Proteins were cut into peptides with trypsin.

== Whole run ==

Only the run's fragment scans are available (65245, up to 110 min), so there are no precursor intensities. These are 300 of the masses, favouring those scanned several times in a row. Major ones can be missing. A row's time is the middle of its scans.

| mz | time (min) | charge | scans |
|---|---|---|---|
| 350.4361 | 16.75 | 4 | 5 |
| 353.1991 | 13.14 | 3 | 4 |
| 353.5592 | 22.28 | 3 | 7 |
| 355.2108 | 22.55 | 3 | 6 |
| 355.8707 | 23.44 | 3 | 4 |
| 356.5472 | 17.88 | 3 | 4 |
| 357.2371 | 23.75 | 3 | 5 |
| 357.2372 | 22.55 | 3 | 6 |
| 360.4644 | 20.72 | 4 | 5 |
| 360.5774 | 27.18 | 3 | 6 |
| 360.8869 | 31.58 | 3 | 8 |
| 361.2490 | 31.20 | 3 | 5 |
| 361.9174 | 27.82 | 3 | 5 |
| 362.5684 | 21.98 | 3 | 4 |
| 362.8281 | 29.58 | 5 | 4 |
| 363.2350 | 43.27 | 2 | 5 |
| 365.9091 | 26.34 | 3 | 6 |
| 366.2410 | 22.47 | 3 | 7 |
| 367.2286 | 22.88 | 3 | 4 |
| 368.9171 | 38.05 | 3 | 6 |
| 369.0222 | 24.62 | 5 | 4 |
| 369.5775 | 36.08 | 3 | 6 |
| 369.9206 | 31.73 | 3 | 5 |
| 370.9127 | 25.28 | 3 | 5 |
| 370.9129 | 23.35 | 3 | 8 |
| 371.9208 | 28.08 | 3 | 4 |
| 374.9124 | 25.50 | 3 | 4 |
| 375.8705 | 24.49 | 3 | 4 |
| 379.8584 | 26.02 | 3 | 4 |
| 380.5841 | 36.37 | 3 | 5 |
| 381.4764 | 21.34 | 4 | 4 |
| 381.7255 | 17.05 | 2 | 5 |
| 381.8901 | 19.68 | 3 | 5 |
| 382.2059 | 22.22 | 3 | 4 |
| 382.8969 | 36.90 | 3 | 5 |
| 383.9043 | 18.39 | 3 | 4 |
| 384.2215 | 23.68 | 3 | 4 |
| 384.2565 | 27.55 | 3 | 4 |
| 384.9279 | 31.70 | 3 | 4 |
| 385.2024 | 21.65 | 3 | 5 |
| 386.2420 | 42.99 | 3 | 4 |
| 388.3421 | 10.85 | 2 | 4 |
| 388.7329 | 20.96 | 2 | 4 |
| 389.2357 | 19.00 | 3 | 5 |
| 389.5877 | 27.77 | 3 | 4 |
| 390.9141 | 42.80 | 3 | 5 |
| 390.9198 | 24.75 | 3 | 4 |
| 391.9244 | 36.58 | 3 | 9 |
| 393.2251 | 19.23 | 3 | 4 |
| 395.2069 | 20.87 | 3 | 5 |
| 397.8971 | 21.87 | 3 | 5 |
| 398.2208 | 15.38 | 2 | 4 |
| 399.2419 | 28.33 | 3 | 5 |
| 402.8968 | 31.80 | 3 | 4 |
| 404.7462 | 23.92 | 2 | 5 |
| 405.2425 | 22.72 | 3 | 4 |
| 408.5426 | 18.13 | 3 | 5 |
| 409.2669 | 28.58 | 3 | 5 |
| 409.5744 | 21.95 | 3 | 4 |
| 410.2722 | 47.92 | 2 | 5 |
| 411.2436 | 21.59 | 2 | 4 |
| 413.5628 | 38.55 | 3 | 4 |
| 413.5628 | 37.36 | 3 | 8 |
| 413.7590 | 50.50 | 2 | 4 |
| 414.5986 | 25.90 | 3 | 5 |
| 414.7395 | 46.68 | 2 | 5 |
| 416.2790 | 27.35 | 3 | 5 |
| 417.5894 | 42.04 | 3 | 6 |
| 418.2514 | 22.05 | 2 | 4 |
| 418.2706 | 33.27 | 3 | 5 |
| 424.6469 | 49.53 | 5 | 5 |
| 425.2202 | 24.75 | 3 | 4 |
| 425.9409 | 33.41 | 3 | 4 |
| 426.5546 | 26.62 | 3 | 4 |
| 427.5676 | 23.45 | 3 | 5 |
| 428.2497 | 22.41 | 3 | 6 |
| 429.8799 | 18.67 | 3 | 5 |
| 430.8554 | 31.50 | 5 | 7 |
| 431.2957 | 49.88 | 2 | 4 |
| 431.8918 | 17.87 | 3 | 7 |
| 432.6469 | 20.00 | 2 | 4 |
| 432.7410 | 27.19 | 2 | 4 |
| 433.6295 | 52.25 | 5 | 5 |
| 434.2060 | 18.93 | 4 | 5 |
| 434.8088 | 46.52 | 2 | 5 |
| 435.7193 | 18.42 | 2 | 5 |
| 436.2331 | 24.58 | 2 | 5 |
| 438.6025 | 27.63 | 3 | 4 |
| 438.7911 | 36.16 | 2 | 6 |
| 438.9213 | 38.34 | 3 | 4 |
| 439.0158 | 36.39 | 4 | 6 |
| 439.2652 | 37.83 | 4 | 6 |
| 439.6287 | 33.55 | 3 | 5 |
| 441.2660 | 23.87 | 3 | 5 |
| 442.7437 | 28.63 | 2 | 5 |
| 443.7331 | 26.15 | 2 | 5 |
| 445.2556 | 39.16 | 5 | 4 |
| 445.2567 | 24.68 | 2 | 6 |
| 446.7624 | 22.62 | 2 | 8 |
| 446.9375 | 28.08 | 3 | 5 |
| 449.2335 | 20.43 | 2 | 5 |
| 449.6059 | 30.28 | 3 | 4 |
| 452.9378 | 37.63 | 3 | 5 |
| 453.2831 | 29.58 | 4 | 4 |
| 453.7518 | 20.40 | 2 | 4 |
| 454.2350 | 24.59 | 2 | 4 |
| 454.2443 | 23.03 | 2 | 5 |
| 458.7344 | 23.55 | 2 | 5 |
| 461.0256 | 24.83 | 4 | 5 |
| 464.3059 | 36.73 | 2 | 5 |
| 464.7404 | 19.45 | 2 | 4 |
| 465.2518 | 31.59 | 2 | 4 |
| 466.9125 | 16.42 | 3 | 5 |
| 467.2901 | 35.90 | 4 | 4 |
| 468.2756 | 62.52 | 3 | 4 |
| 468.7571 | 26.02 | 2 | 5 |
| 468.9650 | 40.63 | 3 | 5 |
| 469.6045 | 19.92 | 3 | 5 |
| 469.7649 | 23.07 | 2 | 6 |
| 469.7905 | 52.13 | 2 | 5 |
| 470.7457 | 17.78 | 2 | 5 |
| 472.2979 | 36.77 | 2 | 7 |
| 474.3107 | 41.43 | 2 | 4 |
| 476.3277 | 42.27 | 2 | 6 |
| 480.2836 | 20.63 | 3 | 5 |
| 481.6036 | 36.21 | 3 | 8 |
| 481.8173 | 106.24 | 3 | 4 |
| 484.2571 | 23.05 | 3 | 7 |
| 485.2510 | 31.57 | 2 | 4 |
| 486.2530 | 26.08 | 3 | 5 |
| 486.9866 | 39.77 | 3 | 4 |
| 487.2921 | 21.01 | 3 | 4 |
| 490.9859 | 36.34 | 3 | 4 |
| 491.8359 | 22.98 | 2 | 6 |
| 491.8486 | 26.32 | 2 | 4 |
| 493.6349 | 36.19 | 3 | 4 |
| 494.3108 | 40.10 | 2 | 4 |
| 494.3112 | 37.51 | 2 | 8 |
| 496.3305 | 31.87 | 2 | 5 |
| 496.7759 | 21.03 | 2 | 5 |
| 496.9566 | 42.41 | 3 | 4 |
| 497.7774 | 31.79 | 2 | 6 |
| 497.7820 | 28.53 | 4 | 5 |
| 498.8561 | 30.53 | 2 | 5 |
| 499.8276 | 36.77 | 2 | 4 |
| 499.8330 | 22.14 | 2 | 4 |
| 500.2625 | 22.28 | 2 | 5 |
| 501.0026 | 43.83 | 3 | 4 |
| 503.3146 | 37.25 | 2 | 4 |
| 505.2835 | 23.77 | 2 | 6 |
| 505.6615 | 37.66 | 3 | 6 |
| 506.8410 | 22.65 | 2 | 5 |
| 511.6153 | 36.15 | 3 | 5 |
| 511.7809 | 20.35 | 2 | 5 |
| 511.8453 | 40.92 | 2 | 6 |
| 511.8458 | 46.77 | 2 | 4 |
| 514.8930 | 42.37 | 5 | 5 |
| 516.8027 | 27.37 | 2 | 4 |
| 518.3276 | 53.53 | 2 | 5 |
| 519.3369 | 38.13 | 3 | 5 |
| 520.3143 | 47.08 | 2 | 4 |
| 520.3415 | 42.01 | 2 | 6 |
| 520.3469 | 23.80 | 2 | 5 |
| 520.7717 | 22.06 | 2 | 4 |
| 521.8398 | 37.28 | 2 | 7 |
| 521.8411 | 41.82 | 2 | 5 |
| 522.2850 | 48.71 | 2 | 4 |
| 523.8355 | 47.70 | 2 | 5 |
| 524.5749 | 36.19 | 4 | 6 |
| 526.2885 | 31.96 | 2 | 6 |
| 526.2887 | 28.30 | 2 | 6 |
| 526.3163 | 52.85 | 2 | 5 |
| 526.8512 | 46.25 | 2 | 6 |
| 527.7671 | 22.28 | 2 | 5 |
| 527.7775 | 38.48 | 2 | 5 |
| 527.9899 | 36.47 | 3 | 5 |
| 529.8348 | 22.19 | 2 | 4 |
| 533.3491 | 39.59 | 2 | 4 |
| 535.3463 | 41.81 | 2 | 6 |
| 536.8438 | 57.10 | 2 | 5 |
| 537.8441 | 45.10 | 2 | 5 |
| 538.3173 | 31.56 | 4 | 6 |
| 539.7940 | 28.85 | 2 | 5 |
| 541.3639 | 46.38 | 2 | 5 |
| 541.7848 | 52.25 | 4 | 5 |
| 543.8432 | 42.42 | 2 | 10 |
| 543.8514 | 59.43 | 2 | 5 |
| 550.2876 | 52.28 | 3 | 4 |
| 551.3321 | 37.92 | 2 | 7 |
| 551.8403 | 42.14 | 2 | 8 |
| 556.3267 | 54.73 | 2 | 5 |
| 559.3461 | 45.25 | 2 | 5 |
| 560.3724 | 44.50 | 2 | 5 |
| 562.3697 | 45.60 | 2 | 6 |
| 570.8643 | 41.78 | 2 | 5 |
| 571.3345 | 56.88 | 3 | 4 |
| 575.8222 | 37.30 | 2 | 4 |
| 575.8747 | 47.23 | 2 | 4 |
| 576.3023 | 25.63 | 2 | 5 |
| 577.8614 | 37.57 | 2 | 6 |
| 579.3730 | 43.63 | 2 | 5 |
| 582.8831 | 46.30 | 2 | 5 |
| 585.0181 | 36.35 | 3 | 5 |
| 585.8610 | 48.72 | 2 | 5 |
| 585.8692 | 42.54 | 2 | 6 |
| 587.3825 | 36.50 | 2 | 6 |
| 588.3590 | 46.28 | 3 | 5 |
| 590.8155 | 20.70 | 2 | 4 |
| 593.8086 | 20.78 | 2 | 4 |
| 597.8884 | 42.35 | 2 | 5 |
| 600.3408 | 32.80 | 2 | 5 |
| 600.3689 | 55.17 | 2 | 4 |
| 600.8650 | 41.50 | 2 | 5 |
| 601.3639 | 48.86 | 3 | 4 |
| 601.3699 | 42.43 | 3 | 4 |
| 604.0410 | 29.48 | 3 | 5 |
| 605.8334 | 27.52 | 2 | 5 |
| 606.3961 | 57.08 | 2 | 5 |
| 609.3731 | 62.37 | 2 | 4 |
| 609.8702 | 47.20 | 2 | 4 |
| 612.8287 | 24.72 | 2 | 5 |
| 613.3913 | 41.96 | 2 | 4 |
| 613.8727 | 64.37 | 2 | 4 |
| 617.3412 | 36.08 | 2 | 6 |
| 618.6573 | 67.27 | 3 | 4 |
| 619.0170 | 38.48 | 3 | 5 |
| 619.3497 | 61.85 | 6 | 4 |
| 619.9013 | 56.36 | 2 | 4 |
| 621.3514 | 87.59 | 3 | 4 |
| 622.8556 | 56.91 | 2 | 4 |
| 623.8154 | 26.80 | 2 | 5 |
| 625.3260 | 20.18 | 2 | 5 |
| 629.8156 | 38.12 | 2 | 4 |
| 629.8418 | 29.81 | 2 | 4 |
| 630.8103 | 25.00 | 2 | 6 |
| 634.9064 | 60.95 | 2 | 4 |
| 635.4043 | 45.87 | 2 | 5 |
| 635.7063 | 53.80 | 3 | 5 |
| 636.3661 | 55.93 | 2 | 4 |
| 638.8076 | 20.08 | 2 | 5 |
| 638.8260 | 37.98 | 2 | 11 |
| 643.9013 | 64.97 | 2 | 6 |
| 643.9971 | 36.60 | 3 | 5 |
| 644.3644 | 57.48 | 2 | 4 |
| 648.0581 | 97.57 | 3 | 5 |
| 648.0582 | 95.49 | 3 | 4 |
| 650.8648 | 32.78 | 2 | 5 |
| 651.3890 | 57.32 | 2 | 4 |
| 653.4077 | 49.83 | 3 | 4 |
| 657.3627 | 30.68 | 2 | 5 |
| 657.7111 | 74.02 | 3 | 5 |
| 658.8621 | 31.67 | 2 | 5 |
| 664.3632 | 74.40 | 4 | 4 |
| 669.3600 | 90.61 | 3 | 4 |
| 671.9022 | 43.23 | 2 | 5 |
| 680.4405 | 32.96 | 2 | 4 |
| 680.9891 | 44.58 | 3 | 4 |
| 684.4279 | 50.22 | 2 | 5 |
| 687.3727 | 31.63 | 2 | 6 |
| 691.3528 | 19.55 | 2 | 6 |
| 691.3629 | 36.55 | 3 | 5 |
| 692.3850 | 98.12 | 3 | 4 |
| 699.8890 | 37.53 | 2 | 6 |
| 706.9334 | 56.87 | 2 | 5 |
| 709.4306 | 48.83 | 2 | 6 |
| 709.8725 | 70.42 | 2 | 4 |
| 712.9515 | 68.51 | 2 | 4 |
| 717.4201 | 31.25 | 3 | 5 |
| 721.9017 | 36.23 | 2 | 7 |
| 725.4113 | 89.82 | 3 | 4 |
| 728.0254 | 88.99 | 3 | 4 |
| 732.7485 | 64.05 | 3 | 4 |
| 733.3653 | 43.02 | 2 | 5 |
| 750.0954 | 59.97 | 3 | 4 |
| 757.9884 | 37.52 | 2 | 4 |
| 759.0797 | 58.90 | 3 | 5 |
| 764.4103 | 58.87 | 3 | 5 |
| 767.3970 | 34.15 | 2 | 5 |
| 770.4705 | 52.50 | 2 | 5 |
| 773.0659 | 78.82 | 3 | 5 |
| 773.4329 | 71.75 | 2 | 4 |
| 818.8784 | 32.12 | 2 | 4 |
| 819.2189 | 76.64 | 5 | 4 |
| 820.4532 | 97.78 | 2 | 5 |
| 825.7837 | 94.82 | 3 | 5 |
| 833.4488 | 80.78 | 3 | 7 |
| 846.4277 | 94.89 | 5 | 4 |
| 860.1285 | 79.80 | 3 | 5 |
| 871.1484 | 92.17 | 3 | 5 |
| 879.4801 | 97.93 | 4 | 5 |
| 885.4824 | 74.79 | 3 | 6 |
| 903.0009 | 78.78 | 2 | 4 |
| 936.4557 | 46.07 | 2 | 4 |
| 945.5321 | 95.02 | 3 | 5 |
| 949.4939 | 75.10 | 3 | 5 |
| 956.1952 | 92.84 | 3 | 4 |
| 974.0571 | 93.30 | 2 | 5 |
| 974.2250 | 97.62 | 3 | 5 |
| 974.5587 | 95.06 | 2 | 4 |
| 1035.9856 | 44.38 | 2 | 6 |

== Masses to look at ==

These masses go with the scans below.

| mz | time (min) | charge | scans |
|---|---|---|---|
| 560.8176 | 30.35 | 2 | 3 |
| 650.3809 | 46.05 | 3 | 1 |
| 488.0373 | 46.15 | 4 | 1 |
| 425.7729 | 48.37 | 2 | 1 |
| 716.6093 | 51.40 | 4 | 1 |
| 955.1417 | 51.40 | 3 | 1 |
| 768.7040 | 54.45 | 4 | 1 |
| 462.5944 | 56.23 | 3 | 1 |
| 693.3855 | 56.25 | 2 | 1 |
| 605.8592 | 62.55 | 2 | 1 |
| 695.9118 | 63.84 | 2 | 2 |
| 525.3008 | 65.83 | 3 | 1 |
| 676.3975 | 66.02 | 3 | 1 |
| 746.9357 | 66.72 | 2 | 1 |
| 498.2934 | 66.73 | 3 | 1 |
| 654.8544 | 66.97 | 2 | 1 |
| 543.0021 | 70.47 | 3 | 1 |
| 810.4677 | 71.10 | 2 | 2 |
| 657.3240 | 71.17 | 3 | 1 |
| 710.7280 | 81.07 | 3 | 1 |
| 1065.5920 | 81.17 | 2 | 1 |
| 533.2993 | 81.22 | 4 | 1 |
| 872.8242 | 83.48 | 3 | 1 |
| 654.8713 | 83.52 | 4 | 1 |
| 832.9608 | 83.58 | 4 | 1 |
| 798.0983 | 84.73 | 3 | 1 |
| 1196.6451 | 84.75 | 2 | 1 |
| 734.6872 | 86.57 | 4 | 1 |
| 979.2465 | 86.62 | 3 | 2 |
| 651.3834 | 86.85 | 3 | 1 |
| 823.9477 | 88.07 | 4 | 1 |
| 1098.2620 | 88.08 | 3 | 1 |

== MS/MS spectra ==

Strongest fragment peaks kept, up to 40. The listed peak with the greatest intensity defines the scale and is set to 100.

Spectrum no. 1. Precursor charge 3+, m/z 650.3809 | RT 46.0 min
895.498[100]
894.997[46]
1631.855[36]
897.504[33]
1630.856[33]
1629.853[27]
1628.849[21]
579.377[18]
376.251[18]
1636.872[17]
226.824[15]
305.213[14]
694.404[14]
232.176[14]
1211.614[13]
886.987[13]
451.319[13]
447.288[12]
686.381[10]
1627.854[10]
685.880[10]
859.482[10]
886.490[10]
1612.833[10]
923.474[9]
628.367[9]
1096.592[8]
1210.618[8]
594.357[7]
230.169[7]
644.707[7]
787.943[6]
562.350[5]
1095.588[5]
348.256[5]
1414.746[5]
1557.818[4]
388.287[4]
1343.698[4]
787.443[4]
Sequences that fit:
1. [+304.2071]-AAFK[+304.2071]NDDQK[+304.2071], probability 99%
Fragment assignments:
451.319,y1 +K[+304.2071]
579.377,y2 +Q
694.404,y3 +D
923.474,y5 +ND
787.443,y8^2 +AFK[+304.2071]
376.251,b1 +[+304.2071]-A
447.288,b2 +A
594.357,b3 +F
628.367,b6^2 +K[+304.2071]ND
685.880,b7^2 +D
562.350,y2-NH3
348.256,a1
644.707,prec-NH3^3
305.213,tag ion
686.381,b7^2+i
787.943,y8^2+i

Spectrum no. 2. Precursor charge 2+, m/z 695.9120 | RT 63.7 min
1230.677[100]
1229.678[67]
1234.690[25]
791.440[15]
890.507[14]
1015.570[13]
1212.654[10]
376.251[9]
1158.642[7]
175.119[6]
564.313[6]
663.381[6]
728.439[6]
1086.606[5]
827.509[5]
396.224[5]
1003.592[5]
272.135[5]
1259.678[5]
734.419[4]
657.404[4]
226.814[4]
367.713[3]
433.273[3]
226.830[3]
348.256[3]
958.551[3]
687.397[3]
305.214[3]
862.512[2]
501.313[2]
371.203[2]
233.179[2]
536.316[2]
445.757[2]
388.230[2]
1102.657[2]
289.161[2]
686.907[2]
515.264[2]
Sequences that fit:
1. [+304.2071]-AGMVAGVIVNR, probability 99%
Fragment assignments:
175.119,y1 +R
289.161,y2 +N
388.230,y3 +V
501.313,y4 +I
657.404,y6 +GV
728.439,y7 +A
827.509,y8 +V
958.551,y9 +M
1015.570,y10 +G
376.251,b1 +[+304.2071]-A
433.273,b2 +G
564.313,b3 +M
663.381,b4 +V
734.419,b5 +A
791.440,b6 +G
890.507,b7 +V
1003.592,b8 +I
1102.657,b9 +V
272.135,y2-NH3
371.203,y3-NH3
348.256,a1
536.316,a3
862.512,a7
686.907,prec-H2O^2
687.397,prec-NH3^2
305.214,tag ion

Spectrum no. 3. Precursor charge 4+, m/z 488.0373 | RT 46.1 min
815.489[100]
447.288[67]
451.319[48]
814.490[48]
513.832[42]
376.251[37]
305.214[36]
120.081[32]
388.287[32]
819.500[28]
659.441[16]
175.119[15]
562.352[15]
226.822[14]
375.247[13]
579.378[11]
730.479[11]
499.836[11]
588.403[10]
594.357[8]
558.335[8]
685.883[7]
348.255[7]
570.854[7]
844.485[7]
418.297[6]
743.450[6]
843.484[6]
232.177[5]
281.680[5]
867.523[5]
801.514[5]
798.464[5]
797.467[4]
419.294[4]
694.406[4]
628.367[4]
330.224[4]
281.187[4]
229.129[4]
The same neutral mass as scan 1, in a different charge state and at about the same time. Shared peaks include that scan's b1, b2, b3, b6^2, b7^2, y1, y2 and y3.
Sequences that fit:
1. [+304.2071]-AAFK[+304.2071]NDDQK[+304.2071], probability 99%
Fragment assignments:
451.319,y1 +K[+304.2071]
579.378,y2 +Q
694.406,y3 +D
376.251,b1 +[+304.2071]-A
447.288,b2 +A
594.357,b3 +F
513.832,b4^2 +K[+304.2071]
570.854,b5^2 +N
628.367,b6^2 +D
685.883,b7^2 +D
562.352,y2-NH3
281.680,y2-NH3^2
348.255,a1
419.294,a2
120.081,immonium F
305.214,tag ion
Likely co-fragmented peptide: [+304.2071]-LAVAAAR (2+, m/z 488.32): y1 175.119, y6 558.335, b3 588.403, b4 659.441, b5 730.479, b6 801.514

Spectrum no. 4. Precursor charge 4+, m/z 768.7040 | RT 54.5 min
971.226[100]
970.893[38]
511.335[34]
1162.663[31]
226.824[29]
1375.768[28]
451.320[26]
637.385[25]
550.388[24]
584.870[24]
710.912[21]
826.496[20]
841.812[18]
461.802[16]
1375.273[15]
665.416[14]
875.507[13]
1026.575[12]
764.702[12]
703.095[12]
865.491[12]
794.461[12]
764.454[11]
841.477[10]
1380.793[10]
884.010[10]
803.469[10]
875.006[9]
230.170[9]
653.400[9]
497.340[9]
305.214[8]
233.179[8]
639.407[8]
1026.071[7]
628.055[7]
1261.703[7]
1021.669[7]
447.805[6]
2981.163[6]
Sequences that fit:
1. [+304.2071]-K[+304.2071]NAVFHDGK[+304.2071]PVTAEDVK[+304.2071], probability 99%
Fragment assignments:
451.320,y1 +K[+304.2071]
550.388,y2 +V
665.416,y3 +D
794.461,y4 +E
865.491,y5 +A
1162.663,y8 +PVT
826.496,y10^2 +GK[+304.2071]
884.010,y11^2 +D
1026.071,y13^2 +FH
461.802,b3^2 +[+304.2071]-K[+304.2071]NA
1021.669,b4 +V
511.335,b4^2
584.870,b5^2 +F
653.400,b6^2 +H
710.912,b7^2 +D
637.385,b9^3 +GK[+304.2071]
1261.703,b15^2
841.477,b15^3
875.006,y11-H2O^2
764.454,prec-NH3^4
305.214,tag ion
764.702,prec-NH3^4+i
841.812,b15^3+i
875.507,y11-H2O^2+i
1026.575,y13^2+i

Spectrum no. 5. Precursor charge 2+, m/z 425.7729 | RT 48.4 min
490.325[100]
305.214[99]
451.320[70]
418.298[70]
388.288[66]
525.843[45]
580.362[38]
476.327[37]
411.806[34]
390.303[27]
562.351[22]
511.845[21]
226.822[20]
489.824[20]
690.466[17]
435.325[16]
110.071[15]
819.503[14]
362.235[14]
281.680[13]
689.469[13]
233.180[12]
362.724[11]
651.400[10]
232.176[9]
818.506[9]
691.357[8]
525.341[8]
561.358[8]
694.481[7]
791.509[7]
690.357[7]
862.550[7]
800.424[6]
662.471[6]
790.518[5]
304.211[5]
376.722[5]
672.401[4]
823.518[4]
Sequences that fit: not identified

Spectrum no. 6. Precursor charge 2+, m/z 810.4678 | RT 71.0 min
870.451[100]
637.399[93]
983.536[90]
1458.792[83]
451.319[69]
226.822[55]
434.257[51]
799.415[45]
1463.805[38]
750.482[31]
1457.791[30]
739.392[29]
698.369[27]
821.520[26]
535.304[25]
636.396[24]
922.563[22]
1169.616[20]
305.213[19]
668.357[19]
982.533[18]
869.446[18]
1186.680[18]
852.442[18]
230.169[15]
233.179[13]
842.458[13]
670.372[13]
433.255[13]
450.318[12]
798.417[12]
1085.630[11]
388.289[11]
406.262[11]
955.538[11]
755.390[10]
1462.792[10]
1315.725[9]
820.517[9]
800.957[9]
Sequences that fit:
1. [+304.2071]-ETYTAIWK[+304.2071], probability 99%
Fragment assignments:
451.319,y1 +K[+304.2071]
637.399,y2 +W
750.482,y3 +I
821.520,y4 +A
922.563,y5 +T
1085.630,y6 +Y
1186.680,y7 +T
434.257,b1 +[+304.2071]-E
535.304,b2 +T
698.369,b3 +Y
799.415,b4 +T
870.451,b5 +A
983.536,b6 +I
1169.616,b7 +W
852.442,b5-H2O
406.262,a1
670.372,a3
842.458,a5
955.538,a6
305.213,tag ion

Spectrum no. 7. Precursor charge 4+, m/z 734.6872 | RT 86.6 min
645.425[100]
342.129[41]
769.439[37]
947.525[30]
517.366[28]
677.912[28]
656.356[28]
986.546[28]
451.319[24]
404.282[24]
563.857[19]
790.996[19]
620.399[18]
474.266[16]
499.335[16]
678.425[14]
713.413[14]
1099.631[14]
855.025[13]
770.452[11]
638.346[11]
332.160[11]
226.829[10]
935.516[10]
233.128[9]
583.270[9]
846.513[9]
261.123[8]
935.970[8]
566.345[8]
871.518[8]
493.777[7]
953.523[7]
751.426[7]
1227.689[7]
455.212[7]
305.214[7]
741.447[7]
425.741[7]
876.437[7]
Sequences that fit:
1. [+304.2071]-VIQPEDLQQILDLENK[+304.2071]K[+304.2071], probability 99%
Fragment assignments:
451.319,y1 +K[+304.2071]
499.335,y3^2 +NK[+304.2071]
563.857,y4^2 +E
620.399,y5^2 +L
677.912,y6^2 +D
790.996,y8^2 +IL
855.025,y9^2 +Q
404.282,b1 +[+304.2071]-V
517.366,b2 +I
645.425,b3 +Q
871.518,b5 +PE
986.546,b6 +D
1099.631,b7 +L
1227.689,b8 +Q
846.513,y9-NH3^2
342.129,PED internal
455.212,PEDL internal
583.270,PEDLQ internal
305.214,tag ion
Likely co-fragmented peptide: [+304.2071]-SYTLPSLPYAYDALEPHFDK[+304.2071] (4+, m/z 734.64): y2 566.345, b3 656.356, y3 713.413, b4 769.439, y5 947.525, b6 953.523

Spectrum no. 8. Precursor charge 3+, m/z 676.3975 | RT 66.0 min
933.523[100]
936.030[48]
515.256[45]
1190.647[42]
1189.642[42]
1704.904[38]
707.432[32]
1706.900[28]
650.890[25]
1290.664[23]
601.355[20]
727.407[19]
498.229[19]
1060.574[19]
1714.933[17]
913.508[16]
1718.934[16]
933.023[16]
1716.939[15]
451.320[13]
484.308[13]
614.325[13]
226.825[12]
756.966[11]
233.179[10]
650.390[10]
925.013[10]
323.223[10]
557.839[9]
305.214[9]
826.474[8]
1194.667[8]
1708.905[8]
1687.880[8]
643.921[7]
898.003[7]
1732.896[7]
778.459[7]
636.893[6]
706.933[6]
Sequences that fit:
1. [+304.2071]-K[+304.2071]TEFSVLVPNER, probability 99%
Fragment assignments:
515.256,y4
614.325,y5 +V
727.407,y6 +L
826.474,y7 +V
913.508,y8 +S
1060.574,y9 +F
1290.664,y11 +TE
484.308,b3^2 +[+304.2071]-K[+304.2071]TE
557.839,b4^2 +F
601.355,b5^2 +S
650.890,b6^2 +V
707.432,b7^2 +L
756.966,b8^2 +V
498.229,y4-NH3
305.214,tag ion

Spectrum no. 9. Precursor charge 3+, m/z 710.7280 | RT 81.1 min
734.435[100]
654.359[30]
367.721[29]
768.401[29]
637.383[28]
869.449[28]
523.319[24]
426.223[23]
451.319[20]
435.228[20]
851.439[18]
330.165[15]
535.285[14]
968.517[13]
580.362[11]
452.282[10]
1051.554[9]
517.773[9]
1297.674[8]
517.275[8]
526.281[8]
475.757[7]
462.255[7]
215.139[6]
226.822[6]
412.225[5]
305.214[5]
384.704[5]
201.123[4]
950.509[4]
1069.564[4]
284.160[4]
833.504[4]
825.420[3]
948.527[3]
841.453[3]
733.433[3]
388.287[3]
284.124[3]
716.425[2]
Sequences that fit:
1. [+304.2071]-FAMNTVTLDVPGEK[+304.2071], probability 99%
Fragment assignments:
451.319,y1 +K[+304.2071]
580.362,y2 +E
637.383,y3 +G
734.435,y4 +P
367.721,y4^2
833.504,y5 +V
948.527,y6 +D
452.282,b1 +[+304.2071]-F
523.319,b2 +A
654.359,b3 +M
768.401,b4 +N
869.449,b5 +T
968.517,b6 +V
1069.564,b7 +T
1297.674,b9 +LD
716.425,y4-H2O
851.439,b5-H2O
950.509,b6-H2O
1051.554,b7-H2O
841.453,a5
201.123,TV internal
215.139,TL internal
284.124,PGE internal
330.165,TLD internal
305.214,tag ion

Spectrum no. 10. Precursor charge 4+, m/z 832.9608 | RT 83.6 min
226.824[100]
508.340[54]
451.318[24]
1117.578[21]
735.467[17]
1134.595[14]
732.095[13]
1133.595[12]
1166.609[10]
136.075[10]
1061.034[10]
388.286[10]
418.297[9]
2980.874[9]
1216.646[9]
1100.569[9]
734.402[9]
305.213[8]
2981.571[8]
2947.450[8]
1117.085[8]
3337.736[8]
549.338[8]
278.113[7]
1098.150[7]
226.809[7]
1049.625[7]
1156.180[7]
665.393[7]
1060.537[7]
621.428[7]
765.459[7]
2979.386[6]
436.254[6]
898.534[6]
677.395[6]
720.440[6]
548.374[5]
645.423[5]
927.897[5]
Sequences that fit:
1. [+304.2071]-MIQNNLDPVIAEHPENLVVYGGIGK[+304.2071], probability 99%
Fragment assignments:
451.318,y1 +K[+304.2071]
508.340,y2 +G
621.428,y3 +I
735.467,y5 +GG
898.534,y6 +Y
436.254,b1 +[+304.2071]-M
549.338,b2 +I
677.395,b3 +Q
1133.595,b7
1060.537,b16^2
1117.085,b17^2 +L
1166.609,b18^2 +V
278.113,YGG internal
136.075,immonium Y
305.213,tag ion
1061.034,b16^2+i
1117.578,b17^2+i
1134.595,b7+i

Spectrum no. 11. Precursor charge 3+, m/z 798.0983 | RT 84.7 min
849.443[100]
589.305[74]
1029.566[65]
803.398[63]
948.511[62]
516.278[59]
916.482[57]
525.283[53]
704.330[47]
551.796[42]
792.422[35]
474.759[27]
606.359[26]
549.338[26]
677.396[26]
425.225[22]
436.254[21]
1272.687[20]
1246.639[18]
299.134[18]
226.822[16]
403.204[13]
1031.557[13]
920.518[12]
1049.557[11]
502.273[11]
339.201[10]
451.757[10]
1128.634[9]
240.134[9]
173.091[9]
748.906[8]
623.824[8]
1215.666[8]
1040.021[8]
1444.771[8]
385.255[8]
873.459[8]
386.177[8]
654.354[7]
Sequences that fit:
1. [+304.2071]-MLGADGVTAGSVLLVDSVNNR, probability 99%
Fragment assignments:
403.204,y3 +NNR
502.273,y4 +V
589.305,y5 +S
704.330,y6 +D
803.398,y7 +V
916.482,y8 +L
1029.566,y9 +L
1128.634,y10 +V
1215.666,y11 +S
1272.687,y12 +G
1444.771,y14 +TA
436.254,b1 +[+304.2071]-M
549.338,b2 +L
606.359,b3 +G
677.396,b4 +A
792.422,b5 +D
849.443,b6 +G
948.511,b7 +V
1049.557,b8 +T
386.177,y3-NH3
1031.557,b8-H2O
1246.639,b11-H2O
920.518,a7
173.091,TA internal

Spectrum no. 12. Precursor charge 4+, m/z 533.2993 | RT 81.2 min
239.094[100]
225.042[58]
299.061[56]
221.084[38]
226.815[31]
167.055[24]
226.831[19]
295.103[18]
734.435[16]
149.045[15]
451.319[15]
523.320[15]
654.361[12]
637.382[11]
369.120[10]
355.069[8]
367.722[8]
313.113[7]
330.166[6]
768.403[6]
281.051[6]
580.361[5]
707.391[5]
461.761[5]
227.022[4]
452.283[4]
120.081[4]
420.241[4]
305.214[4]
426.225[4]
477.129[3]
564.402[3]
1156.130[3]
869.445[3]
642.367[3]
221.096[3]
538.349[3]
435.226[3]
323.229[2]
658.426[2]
Same neutral mass as scan 9, in a different charge state and at about the same time. Shared peaks include scan 9's b3, b4, b5, y1, y2, y3, y4 and y4^2.
Sequences that fit:
1. [+304.2071]-FAMNTVTLDVPGEK[+304.2071], probability 99%
Fragment assignments:
451.319,y1 +K[+304.2071]
580.361,y2 +E
637.382,y3 +G
734.435,y4 +P
367.722,y4^2
452.283,b1 +[+304.2071]-F
523.320,b2 +A
654.361,b3 +M
768.403,b4 +N
869.445,b5 +T
120.081,immonium F
305.214,tag ion

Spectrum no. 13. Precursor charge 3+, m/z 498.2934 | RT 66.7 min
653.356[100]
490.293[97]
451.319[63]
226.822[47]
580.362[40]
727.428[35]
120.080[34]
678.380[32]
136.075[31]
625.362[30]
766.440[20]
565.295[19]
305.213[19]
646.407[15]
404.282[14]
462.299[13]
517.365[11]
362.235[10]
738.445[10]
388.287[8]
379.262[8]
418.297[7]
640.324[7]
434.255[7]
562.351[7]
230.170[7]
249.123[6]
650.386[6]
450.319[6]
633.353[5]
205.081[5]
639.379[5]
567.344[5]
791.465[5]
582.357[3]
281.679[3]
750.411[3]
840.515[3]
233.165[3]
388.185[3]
Sequences that fit:
1. [+304.2071]-GQYLFEK[+304.2071], probability 99%
Fragment assignments:
451.319,y1 +K[+304.2071]
580.362,y2 +E
727.428,y3 +F
840.515,y4 +L
362.235,b1 +[+304.2071]-G
490.293,b2 +Q
653.356,b3 +Y
766.440,b4 +L
562.351,y2-H2O
281.679,y2-H2O^2
462.299,a2
625.362,a3
738.445,a4
120.080,immonium F
136.075,immonium Y
305.213,tag ion

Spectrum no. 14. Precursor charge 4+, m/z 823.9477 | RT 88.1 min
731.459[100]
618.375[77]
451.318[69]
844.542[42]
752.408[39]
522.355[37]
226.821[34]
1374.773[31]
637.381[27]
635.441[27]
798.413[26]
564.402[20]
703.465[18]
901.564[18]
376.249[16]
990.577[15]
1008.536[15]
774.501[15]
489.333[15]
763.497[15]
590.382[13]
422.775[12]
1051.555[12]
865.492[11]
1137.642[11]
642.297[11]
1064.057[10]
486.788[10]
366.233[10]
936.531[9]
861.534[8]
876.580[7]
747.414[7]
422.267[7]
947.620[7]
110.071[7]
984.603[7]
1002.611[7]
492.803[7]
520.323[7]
Sequences that fit:
1. [+304.2071]-AIELLGTM[+15.9949]QGGYNIHPLIDALDDAK[+304.2071], probability 99%
Fragment assignments:
451.318,y1 +K[+304.2071]
522.355,y2 +A
637.381,y3 +D
752.408,y4 +D
865.492,y5 +L
936.531,y6 +A
1051.555,y7 +D
1374.773,y10 +PLI
376.249,b1 +[+304.2071]-A
489.333,b2 +I
618.375,b3 +E
731.459,b4 +L
844.542,b5 +L
901.564,b6 +G
1002.611,b7 +T
747.414,y11-H2O^2
1064.057,y17-NH3^2
984.603,b7-H2O
590.382,a3
703.465,a4
110.071,immonium H

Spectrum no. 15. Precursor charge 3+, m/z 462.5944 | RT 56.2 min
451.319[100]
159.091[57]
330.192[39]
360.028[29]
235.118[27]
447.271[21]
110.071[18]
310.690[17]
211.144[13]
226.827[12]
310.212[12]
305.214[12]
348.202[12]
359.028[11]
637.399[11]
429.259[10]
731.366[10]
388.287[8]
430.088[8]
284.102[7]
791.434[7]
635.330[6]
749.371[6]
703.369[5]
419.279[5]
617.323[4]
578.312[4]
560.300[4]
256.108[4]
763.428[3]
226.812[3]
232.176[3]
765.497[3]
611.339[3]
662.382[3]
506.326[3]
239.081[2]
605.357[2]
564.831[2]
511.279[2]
Sequences that fit:
1. HPLVMGNWK[+304.2071], probability 99%
Fragment assignments:
451.319,y1 +K[+304.2071]
637.399,y2 +W
235.118,b2 +HP
348.202,b3 +L
447.271,b4 +V
578.312,b5 +M
635.330,b6 +G
749.371,b7 +N
310.690,y2-NH3^2
791.434,y4-NH3
511.279,y6-NH3^2
330.192,b3-H2O
429.259,b4-H2O
560.300,b5-H2O
617.323,b6-H2O
731.366,b7-H2O
419.279,a4
211.144,PL internal
310.212,PLV internal
110.071,immonium H
159.091,immonium W
305.214,tag ion

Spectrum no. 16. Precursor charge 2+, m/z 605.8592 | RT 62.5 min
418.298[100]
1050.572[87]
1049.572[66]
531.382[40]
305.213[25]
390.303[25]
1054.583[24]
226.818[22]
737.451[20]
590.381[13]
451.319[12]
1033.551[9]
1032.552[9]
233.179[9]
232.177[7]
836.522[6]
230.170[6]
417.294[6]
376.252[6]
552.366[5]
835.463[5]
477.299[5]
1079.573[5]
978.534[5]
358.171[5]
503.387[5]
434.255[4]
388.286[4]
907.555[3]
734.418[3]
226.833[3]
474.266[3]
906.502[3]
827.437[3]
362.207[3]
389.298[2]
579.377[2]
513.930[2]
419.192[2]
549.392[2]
Sequences that fit:
1. [+304.2071]-ATLFVAER, probability 90%
Fragment assignments:
474.266,y4
734.418,y6 +LF
835.463,y7 +T
376.252,b1 +[+304.2071]-A
477.299,b2 +T
590.381,b3 +L
737.451,b4 +F
836.522,b5 +V
907.555,b6 +A
358.171,y3-NH3
305.213,tag ion

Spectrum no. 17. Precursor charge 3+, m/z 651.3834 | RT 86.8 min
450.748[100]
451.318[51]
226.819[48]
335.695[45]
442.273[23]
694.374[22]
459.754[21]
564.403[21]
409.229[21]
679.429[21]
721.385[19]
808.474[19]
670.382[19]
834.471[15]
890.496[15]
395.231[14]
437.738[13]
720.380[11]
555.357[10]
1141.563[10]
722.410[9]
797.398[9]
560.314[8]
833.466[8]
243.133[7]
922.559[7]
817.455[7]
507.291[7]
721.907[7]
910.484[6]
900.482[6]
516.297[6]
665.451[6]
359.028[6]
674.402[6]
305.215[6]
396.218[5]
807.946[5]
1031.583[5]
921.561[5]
Sequences that fit:
1. [+304.2071]-HLDFTLLEDLK[+304.2071], probability 99%
Fragment assignments:
451.318,y1 +K[+304.2071]
564.403,y2 +L
679.429,y3 +D
808.474,y4 +E
921.561,y5 +L
442.273,b1 +[+304.2071]-H
555.357,b2 +L
670.382,b3 +D
335.695,b3^2
817.455,b4 +F
409.229,b4^2
459.754,b5^2 +T
1031.583,b6 +L
516.297,b6^2
900.482,b5-H2O
450.748,b5-H2O^2
507.291,b6-H2O^2
243.133,LE internal
305.215,tag ion

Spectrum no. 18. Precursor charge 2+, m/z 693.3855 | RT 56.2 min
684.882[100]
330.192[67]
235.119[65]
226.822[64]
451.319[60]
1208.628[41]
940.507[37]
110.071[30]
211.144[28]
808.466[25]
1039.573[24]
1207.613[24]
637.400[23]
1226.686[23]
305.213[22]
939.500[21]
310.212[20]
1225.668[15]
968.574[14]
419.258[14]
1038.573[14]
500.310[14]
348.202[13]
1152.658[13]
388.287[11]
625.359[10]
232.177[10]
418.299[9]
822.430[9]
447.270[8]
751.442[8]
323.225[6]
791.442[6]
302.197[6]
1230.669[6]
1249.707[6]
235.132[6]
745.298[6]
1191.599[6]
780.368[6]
The same neutral mass as scan 15, in a different charge state and at about the same time. Recurring here: scan 15's b2, b3, b4, y1 and y2.
Sequences that fit:
1. HPLVMGNWK[+304.2071], probability 99%
Fragment assignments:
451.319,y1 +K[+304.2071]
637.400,y2 +W
751.442,y3 +N
808.466,y4 +G
939.500,y5 +M
1038.573,y6 +V
235.119,b2 +HP
348.202,b3 +L
447.270,b4 +V
791.442,y4-NH3
330.192,b3-H2O
684.882,prec-NH3^2
211.144,PL internal
310.212,PLV internal
110.071,immonium H
305.213,tag ion

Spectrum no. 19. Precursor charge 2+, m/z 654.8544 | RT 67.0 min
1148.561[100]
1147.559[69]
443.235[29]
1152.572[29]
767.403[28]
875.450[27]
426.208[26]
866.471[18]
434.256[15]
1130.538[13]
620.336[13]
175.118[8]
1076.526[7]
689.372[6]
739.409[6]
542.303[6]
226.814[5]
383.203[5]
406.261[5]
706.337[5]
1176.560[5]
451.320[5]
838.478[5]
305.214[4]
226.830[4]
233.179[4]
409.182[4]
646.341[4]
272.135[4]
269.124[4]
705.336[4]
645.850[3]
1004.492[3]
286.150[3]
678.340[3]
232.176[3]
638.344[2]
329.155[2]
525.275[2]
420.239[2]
Sequences that fit:
1. [+304.2071]-EWFVPGNR, probability 99%
Fragment assignments:
175.118,y1 +R
443.235,y4 +PGN
542.303,y5 +V
689.372,y6 +F
875.450,y7 +W
434.256,b1 +[+304.2071]-E
620.336,b2 +W
767.403,b3 +F
866.471,b4 +V
272.135,y2-NH3
329.155,y3-NH3
426.208,y4-NH3
525.275,y5-NH3
406.261,a1
739.409,a3
838.478,a4
645.850,prec-H2O^2
646.341,prec-NH3^2
269.124,PGN internal
305.214,tag ion

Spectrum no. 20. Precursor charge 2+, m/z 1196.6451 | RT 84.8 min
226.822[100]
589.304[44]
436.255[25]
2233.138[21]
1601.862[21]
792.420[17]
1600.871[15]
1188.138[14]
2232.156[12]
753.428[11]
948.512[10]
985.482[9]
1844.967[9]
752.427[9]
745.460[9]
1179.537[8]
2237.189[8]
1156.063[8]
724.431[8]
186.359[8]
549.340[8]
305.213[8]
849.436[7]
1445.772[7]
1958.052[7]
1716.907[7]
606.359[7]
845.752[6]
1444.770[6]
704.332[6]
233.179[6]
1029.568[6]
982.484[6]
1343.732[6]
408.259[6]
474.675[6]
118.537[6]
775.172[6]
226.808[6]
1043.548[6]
Same neutral mass as scan 11, at another charge and at about the same time. The peaks in common include that scan's b3, b5, b6, b7, y5, y6, y9 and y14.
Sequences that fit:
1. [+304.2071]-MLGADGVTAGSVLLVDSVNNR, probability 99%
Fragment assignments:
589.304,y5
704.332,y6 +D
1029.568,y9 +LLV
1343.732,y13
1444.770,y14 +T
1600.871,y16 +GV
436.255,b1 +[+304.2071]-M
549.340,b2 +L
606.359,b3 +G
792.420,b5 +AD
849.436,b6 +G
948.512,b7 +V
408.259,a1
1188.138,prec-NH3^2
305.213,tag ion
1445.772,y14+i
1601.862,y16+i

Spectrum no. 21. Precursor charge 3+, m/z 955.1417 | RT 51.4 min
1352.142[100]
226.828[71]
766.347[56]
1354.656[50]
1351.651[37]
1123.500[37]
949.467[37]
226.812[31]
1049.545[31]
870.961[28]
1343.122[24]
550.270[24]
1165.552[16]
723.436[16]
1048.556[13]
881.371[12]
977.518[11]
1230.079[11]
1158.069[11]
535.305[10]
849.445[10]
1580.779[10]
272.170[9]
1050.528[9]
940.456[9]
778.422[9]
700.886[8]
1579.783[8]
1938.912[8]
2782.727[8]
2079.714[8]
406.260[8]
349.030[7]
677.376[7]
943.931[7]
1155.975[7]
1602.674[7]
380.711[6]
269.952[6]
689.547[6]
Sequences that fit:
1. [+304.2071]-TEAATAQAPVRQPDIEDSEGFNGR, probability 90%
Fragment assignments:
550.270,y5
766.347,y7 +SE
881.371,y8 +D
1123.500,y10 +IE
406.260,b1 +[+304.2071]-T
535.305,b2 +E
677.376,b4 +AA
778.422,b5 +T
977.518,b7 +AQ
1048.556,b8 +A
700.886,b11^2 +PVR
870.961,b14^2 +QPD
1049.545,b17^2 +IED
949.467,prec-NH3^3

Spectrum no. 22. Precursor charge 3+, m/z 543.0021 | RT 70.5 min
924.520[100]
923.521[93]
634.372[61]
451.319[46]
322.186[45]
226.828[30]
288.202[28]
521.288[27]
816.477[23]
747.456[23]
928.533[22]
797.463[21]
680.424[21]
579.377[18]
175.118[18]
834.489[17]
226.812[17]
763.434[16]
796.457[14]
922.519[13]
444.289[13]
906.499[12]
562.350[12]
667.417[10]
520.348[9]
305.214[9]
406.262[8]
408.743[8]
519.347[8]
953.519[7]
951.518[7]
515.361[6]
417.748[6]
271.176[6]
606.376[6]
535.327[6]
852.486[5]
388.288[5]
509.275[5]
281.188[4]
Sequences that fit:
1. [+304.2071]-SELISLTQK[+304.2071], probability 99%
Fragment assignments:
451.319,y1 +K[+304.2071]
579.377,y2 +Q
680.424,y3 +T
521.288,b2 +[+304.2071]-SE
634.372,b3 +L
747.456,b4 +I
834.489,b5 +S
562.350,y2-NH3
816.477,b5-H2O
606.376,a3
305.214,tag ion

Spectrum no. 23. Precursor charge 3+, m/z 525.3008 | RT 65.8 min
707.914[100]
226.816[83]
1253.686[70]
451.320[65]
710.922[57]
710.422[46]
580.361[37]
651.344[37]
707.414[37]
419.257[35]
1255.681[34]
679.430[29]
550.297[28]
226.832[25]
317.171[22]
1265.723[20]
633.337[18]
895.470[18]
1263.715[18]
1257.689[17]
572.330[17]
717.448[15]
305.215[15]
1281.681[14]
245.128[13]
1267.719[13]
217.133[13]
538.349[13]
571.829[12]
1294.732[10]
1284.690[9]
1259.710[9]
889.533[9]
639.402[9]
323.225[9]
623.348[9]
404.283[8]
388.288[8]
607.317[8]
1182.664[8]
Sequences that fit:
1. [+304.2071]-NMTPFVEK[+304.2071], probability 99%
Fragment assignments:
451.320,y1 +K[+304.2071]
580.361,y2 +E
679.430,y3 +V
419.257,b1 +[+304.2071]-N
550.297,b2 +M
651.344,b3 +T
895.470,b5 +PF
633.337,b3-H2O
623.348,a3
305.215,tag ion

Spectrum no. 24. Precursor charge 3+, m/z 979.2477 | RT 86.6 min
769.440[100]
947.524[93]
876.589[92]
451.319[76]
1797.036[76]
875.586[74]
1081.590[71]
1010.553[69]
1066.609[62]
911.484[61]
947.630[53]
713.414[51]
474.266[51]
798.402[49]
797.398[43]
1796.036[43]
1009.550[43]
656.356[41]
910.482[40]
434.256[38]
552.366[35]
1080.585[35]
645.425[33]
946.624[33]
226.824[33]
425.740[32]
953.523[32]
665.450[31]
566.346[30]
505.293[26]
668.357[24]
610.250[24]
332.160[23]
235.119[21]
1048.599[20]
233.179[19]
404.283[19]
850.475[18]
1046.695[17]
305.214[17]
Same neutral mass as scan 7, at another charge and at about the same time. Shared peaks include that scan's b1, b3 and y1.
Sequences that fit:
1. [+304.2071]-VIQPEDLQQILDLENK[+304.2071]K[+304.2071], probability 60%
2. other, probability 40%
Fragment assignments:
451.319,y1 +K[+304.2071]
404.283,b1 +[+304.2071]-V
645.425,b3 +IQ
305.214,tag ion
Likely co-fragmented peptide: [+304.2071]-SYTLPSLPYAYDALEPHFDK[+304.2071] (3+, m/z 979.18): y2 566.346, b3 656.356, y3 713.414, b4 769.440, y4 850.475, y5 947.524, b6 953.523, b7 1066.609

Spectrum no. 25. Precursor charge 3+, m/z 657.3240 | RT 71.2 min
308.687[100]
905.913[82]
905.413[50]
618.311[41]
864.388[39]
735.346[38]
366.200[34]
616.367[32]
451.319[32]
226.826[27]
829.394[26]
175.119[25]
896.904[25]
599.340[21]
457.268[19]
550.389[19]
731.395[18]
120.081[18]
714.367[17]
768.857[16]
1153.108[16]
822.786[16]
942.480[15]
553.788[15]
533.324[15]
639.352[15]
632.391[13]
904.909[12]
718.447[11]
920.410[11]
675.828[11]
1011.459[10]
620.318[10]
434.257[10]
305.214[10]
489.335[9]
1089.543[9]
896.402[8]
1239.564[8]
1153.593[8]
Sequences that fit:
1. [+304.2071]-EGEDEFLDDWRVR, probability 99%
Fragment assignments:
175.119,y1 +R
616.367,y4 +WRV
308.687,y4^2
731.395,y5 +D
366.200,y5^2
553.788,y8^2 +FLD
618.311,y9^2 +E
675.828,y10^2 +D
768.857,y12^2 +GE
434.257,b1 +[+304.2071]-E
620.318,b3 +GE
735.346,b4 +D
864.388,b5 +E
1011.459,b6 +F
1239.564,b8 +LD
599.340,y4-NH3
714.367,y5-NH3
829.394,y6-NH3
942.480,y7-NH3
1089.543,y8-NH3
120.081,immonium F
305.214,tag ion

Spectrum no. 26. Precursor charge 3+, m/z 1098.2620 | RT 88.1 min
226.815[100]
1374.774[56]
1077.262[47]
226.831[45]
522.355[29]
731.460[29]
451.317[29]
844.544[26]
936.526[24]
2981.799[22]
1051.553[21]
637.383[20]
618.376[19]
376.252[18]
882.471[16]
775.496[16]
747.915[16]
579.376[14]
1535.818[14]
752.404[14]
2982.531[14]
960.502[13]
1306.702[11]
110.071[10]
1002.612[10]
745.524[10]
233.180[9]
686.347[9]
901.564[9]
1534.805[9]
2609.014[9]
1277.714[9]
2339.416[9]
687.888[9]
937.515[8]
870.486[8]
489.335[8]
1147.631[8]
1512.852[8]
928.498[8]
Same neutral mass as scan 14, at another charge and at about the same time. Shared peaks include scan 14's b7, y1, y2, y3, y4, y6, y7 and y10.
Sequences that fit:
1. [+304.2071]-AIELLGTM[+15.9949]QGGYNIHPLIDALDDAK[+304.2071], probability 99%
Fragment assignments:
451.317,y1 +K[+304.2071]
522.355,y2 +A
637.383,y3 +D
752.404,y4 +D
936.526,y6 +AL
1051.553,y7 +D
1374.774,y10 +PLI
687.888,y10^2
376.252,b1 +[+304.2071]-A
489.335,b2 +I
618.376,b3 +E
731.460,b4 +L
844.544,b5 +L
901.564,b6 +G
1002.612,b7 +T
1277.714,b9 +M[+15.9949]Q
747.915,y11-NH3^2
110.071,immonium H
Likely co-fragmented peptide: [+304.2071]-YSMPVPMMNIINGGEHADNNVDIQEFM[+15.9949]IQPVGAK[+304.2071] (4+, m/z 1096.80): y3 579.376, b3 686.347, y5 775.496, b5 882.471

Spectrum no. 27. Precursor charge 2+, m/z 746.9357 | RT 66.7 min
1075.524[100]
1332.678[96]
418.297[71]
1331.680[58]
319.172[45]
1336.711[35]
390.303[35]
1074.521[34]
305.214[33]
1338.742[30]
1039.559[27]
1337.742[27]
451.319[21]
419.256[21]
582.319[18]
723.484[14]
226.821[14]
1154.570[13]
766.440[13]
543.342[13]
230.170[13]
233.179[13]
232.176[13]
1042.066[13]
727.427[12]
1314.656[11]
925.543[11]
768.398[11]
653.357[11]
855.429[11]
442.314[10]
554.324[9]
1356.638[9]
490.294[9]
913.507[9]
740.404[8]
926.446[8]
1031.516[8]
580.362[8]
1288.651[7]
Same neutral mass as scan 13, in a different charge state and at about the same time. Recurring here: scan 13's b2, b3, b4, y1, y2 and y3.
Sequences that fit:
1. [+304.2071]-GQYLFEK[+304.2071], probability 90%
Fragment assignments:
451.319,y1 +K[+304.2071]
580.362,y2 +E
727.427,y3 +F
490.294,b2 +[+304.2071]-GQ
653.357,b3 +Y
766.440,b4 +L
913.507,b5 +F
305.214,tag ion

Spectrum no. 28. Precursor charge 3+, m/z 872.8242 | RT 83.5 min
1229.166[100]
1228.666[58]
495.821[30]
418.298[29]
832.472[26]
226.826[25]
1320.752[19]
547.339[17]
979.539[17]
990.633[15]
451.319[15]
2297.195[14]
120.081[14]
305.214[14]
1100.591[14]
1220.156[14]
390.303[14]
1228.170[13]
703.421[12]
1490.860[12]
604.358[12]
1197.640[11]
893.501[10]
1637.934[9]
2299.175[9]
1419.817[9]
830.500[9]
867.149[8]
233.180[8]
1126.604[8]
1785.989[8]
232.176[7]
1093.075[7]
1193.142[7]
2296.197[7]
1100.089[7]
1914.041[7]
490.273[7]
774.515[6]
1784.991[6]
Sequences that fit:
1. [+304.2071]-IEGVEFFAVNTDAQALRK[+304.2071], probability 99%
Fragment assignments:
451.319,y1 +K[+304.2071]
990.633,y6
495.821,y6^2
1320.752,y9 +NTD
1419.817,y10 +V
1490.860,y11 +A
1637.934,y12 +F
1784.991,y13 +F
1914.041,y14 +E
1100.089,y17^2 +EGV
418.298,b1 +[+304.2071]-I
547.339,b2 +E
604.358,b3 +G
703.421,b4 +V
832.472,b5 +E
979.539,b6 +F
1126.604,b7 +F
1197.640,b8 +A
774.515,y4-NH3
390.303,a1
867.149,prec-NH3^3
120.081,immonium F
305.214,tag ion
1100.591,y17^2+i
1785.989,y13+i

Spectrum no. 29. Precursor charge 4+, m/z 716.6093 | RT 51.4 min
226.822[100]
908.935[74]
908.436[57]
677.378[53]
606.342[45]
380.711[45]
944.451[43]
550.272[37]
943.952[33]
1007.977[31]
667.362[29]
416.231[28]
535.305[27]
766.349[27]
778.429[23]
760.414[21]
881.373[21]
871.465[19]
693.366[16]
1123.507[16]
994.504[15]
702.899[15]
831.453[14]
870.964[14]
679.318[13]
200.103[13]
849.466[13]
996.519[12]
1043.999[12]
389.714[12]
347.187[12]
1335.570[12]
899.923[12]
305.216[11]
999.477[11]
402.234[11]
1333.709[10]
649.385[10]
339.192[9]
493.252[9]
The same neutral mass as scan 21, at another charge and at about the same time. The peaks in common include that scan's b2, b4, b5, b14^2, y5, y7, y8 and y10.
Sequences that fit:
1. [+304.2071]-TEAATAQAPVRQPDIEDSEGFNGR, probability 99%
Fragment assignments:
493.252,y4
550.272,y5 +G
679.318,y6 +E
766.349,y7 +S
881.373,y8 +D
1123.507,y10 +IE
1335.570,y12 +PD
908.436,y16^2
943.952,y17^2 +A
1007.977,y18^2 +Q
535.305,b2 +[+304.2071]-TE
606.342,b3 +A
677.378,b4 +A
778.429,b5 +T
849.466,b6 +A
870.964,b14^2
899.923,y16-NH3^2
999.477,y18-NH3^2
760.414,b5-H2O
831.453,b6-H2O
649.385,a4
200.103,AQ internal
693.366,PVRQPD internal
305.216,tag ion
871.465,b14^2+i
908.935,y16^2+i
944.451,y17^2+i

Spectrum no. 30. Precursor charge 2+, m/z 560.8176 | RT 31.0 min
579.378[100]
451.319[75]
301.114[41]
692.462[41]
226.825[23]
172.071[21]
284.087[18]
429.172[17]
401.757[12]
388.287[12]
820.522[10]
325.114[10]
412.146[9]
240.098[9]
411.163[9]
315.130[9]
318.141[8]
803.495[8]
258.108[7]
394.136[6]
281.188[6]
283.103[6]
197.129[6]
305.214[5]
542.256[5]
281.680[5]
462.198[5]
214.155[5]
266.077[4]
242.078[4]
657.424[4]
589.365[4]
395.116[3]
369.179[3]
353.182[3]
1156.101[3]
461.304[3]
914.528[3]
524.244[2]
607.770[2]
Sequences that fit:
1. NGEQIQK[+304.2071], probability 98%
Fragment assignments:
451.319,y1 +K[+304.2071]
579.378,y2 +Q
692.462,y3 +I
820.522,y4 +Q
172.071,b2 +NG
301.114,b3 +E
429.172,b4 +Q
542.256,b5 +I
803.495,y4-NH3
283.103,b3-H2O
284.087,b3-NH3
411.163,b4-H2O
412.146,b4-NH3
524.244,b5-H2O
240.098,EQ-H2O internal
258.108,EQ internal
315.130,GEQ internal
305.214,tag ion

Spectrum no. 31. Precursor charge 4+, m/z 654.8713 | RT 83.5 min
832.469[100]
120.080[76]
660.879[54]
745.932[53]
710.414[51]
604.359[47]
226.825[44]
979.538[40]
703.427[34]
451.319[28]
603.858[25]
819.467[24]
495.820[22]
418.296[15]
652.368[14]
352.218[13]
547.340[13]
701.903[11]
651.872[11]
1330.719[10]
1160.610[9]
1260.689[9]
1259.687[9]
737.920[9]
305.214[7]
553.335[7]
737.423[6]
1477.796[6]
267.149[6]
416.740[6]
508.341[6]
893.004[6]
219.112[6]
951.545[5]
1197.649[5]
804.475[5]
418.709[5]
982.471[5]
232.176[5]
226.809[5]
The same neutral mass as scan 28, in a different charge state and at about the same time. Recurring here: scan 28's b2, b3, b4, b5, b6, b8, y1 and y6^2.
Sequences that fit:
1. [+304.2071]-IEGVEFFAVNTDAQALRK[+304.2071], probability 99%
Fragment assignments:
451.319,y1 +K[+304.2071]
495.820,y6^2
553.335,y7^2 +D
603.858,y8^2 +T
660.879,y9^2 +N
710.414,y10^2 +V
745.932,y11^2 +A
819.467,y12^2 +F
893.004,y13^2 +F
418.296,b1 +[+304.2071]-I
547.340,b2 +E
604.359,b3 +G
703.427,b4 +V
832.469,b5 +E
979.538,b6 +F
1197.649,b8 +FA
651.872,y9-H2O^2
652.368,y9-NH3^2
701.903,y10-NH3^2
737.423,y11-NH3^2
804.475,a5
951.545,a6
219.112,FA internal
120.080,immonium F
305.214,tag ion
737.920,y11-NH3^2+i

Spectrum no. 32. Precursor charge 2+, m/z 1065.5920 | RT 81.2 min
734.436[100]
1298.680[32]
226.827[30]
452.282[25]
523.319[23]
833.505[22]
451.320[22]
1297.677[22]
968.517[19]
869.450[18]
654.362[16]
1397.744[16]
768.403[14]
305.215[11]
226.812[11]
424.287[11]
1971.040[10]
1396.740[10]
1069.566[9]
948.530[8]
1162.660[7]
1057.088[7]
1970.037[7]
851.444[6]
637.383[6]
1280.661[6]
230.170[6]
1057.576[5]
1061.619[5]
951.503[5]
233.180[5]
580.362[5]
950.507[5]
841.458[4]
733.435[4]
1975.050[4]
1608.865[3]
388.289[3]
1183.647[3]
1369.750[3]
The same neutral mass as scan 12, at another charge and at about the same time. Recurring here: that scan's b2, b3, b4, b5, y1, y2, y3 and y4.
Sequences that fit:
1. [+304.2071]-FAMNTVTLDVPGEK[+304.2071], probability 99%
Fragment assignments:
451.320,y1 +K[+304.2071]
580.362,y2 +E
637.383,y3 +G
734.436,y4 +P
833.505,y5 +V
948.530,y6 +D
1061.619,y7 +L
1162.660,y8 +T
452.282,b1 +[+304.2071]-F
523.319,b2 +A
654.362,b3 +M
768.403,b4 +N
869.450,b5 +T
968.517,b6 +V
1069.566,b7 +T
1297.677,b9 +LD
1396.740,b10 +V
851.444,b5-H2O
950.507,b6-H2O
1280.661,b9-NH3
424.287,a1
841.458,a5
305.215,tag ion
951.503,b6-H2O+i
1298.680,b9+i
1397.744,b10+i

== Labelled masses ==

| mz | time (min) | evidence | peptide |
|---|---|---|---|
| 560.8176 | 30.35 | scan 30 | NGEQIQK[+304.2071] |
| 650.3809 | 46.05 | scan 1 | [+304.2071]-AAFK[+304.2071]NDDQK[+304.2071] |
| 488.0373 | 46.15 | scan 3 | [+304.2071]-AAFK[+304.2071]NDDQK[+304.2071] |
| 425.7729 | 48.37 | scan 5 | unassigned |
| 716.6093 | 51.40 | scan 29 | [+304.2071]-TEAATAQAPVRQPDIEDSEGFNGR |
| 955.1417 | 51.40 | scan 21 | [+304.2071]-TEAATAQAPVRQPDIEDSEGFNGR |
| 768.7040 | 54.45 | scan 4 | [+304.2071]-K[+304.2071]NAVFHDGK[+304.2071]PVTAEDVK[+304.2071] |
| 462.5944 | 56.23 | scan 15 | HPLVMGNWK[+304.2071] |
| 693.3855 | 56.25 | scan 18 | HPLVMGNWK[+304.2071] |
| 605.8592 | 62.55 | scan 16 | [+304.2071]-ATLFVAER |
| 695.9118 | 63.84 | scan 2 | [+304.2071]-AGMVAGVIVNR |
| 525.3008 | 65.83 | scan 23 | [+304.2071]-NMTPFVEK[+304.2071] |
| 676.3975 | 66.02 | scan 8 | [+304.2071]-K[+304.2071]TEFSVLVPNER |
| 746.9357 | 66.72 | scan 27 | [+304.2071]-GQYLFEK[+304.2071] |
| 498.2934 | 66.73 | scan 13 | [+304.2071]-GQYLFEK[+304.2071] |
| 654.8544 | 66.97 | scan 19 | [+304.2071]-EWFVPGNR |
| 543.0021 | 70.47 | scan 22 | [+304.2071]-SELISLTQK[+304.2071] |
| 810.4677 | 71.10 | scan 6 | [+304.2071]-ETYTAIWK[+304.2071] |
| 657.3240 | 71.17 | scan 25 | [+304.2071]-EGEDEFLDDWRVR |
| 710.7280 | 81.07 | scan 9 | [+304.2071]-FAMNTVTLDVPGEK[+304.2071] |
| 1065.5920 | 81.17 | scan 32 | [+304.2071]-FAMNTVTLDVPGEK[+304.2071] |
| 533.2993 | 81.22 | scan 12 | [+304.2071]-FAMNTVTLDVPGEK[+304.2071] |
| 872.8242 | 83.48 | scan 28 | [+304.2071]-IEGVEFFAVNTDAQALRK[+304.2071] |
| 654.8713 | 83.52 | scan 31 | [+304.2071]-IEGVEFFAVNTDAQALRK[+304.2071] |
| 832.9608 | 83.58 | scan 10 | [+304.2071]-MIQNNLDPVIAEHPENLVVYGGIGK[+304.2071] |
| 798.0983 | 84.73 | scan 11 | [+304.2071]-MLGADGVTAGSVLLVDSVNNR |
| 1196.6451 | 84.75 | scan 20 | [+304.2071]-MLGADGVTAGSVLLVDSVNNR |
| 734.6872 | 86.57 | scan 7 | [+304.2071]-VIQPEDLQQILDLENK[+304.2071]K[+304.2071] |
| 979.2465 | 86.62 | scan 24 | [+304.2071]-VIQPEDLQQILDLENK[+304.2071]K[+304.2071] (uncertain) |
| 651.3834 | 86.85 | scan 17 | [+304.2071]-HLDFTLLEDLK[+304.2071] |
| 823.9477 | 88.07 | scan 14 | [+304.2071]-AIELLGTM[+15.9949]QGGYNIHPLIDALDDAK[+304.2071] |
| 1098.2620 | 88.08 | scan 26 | [+304.2071]-AIELLGTM[+15.9949]QGGYNIHPLIDALDDAK[+304.2071] |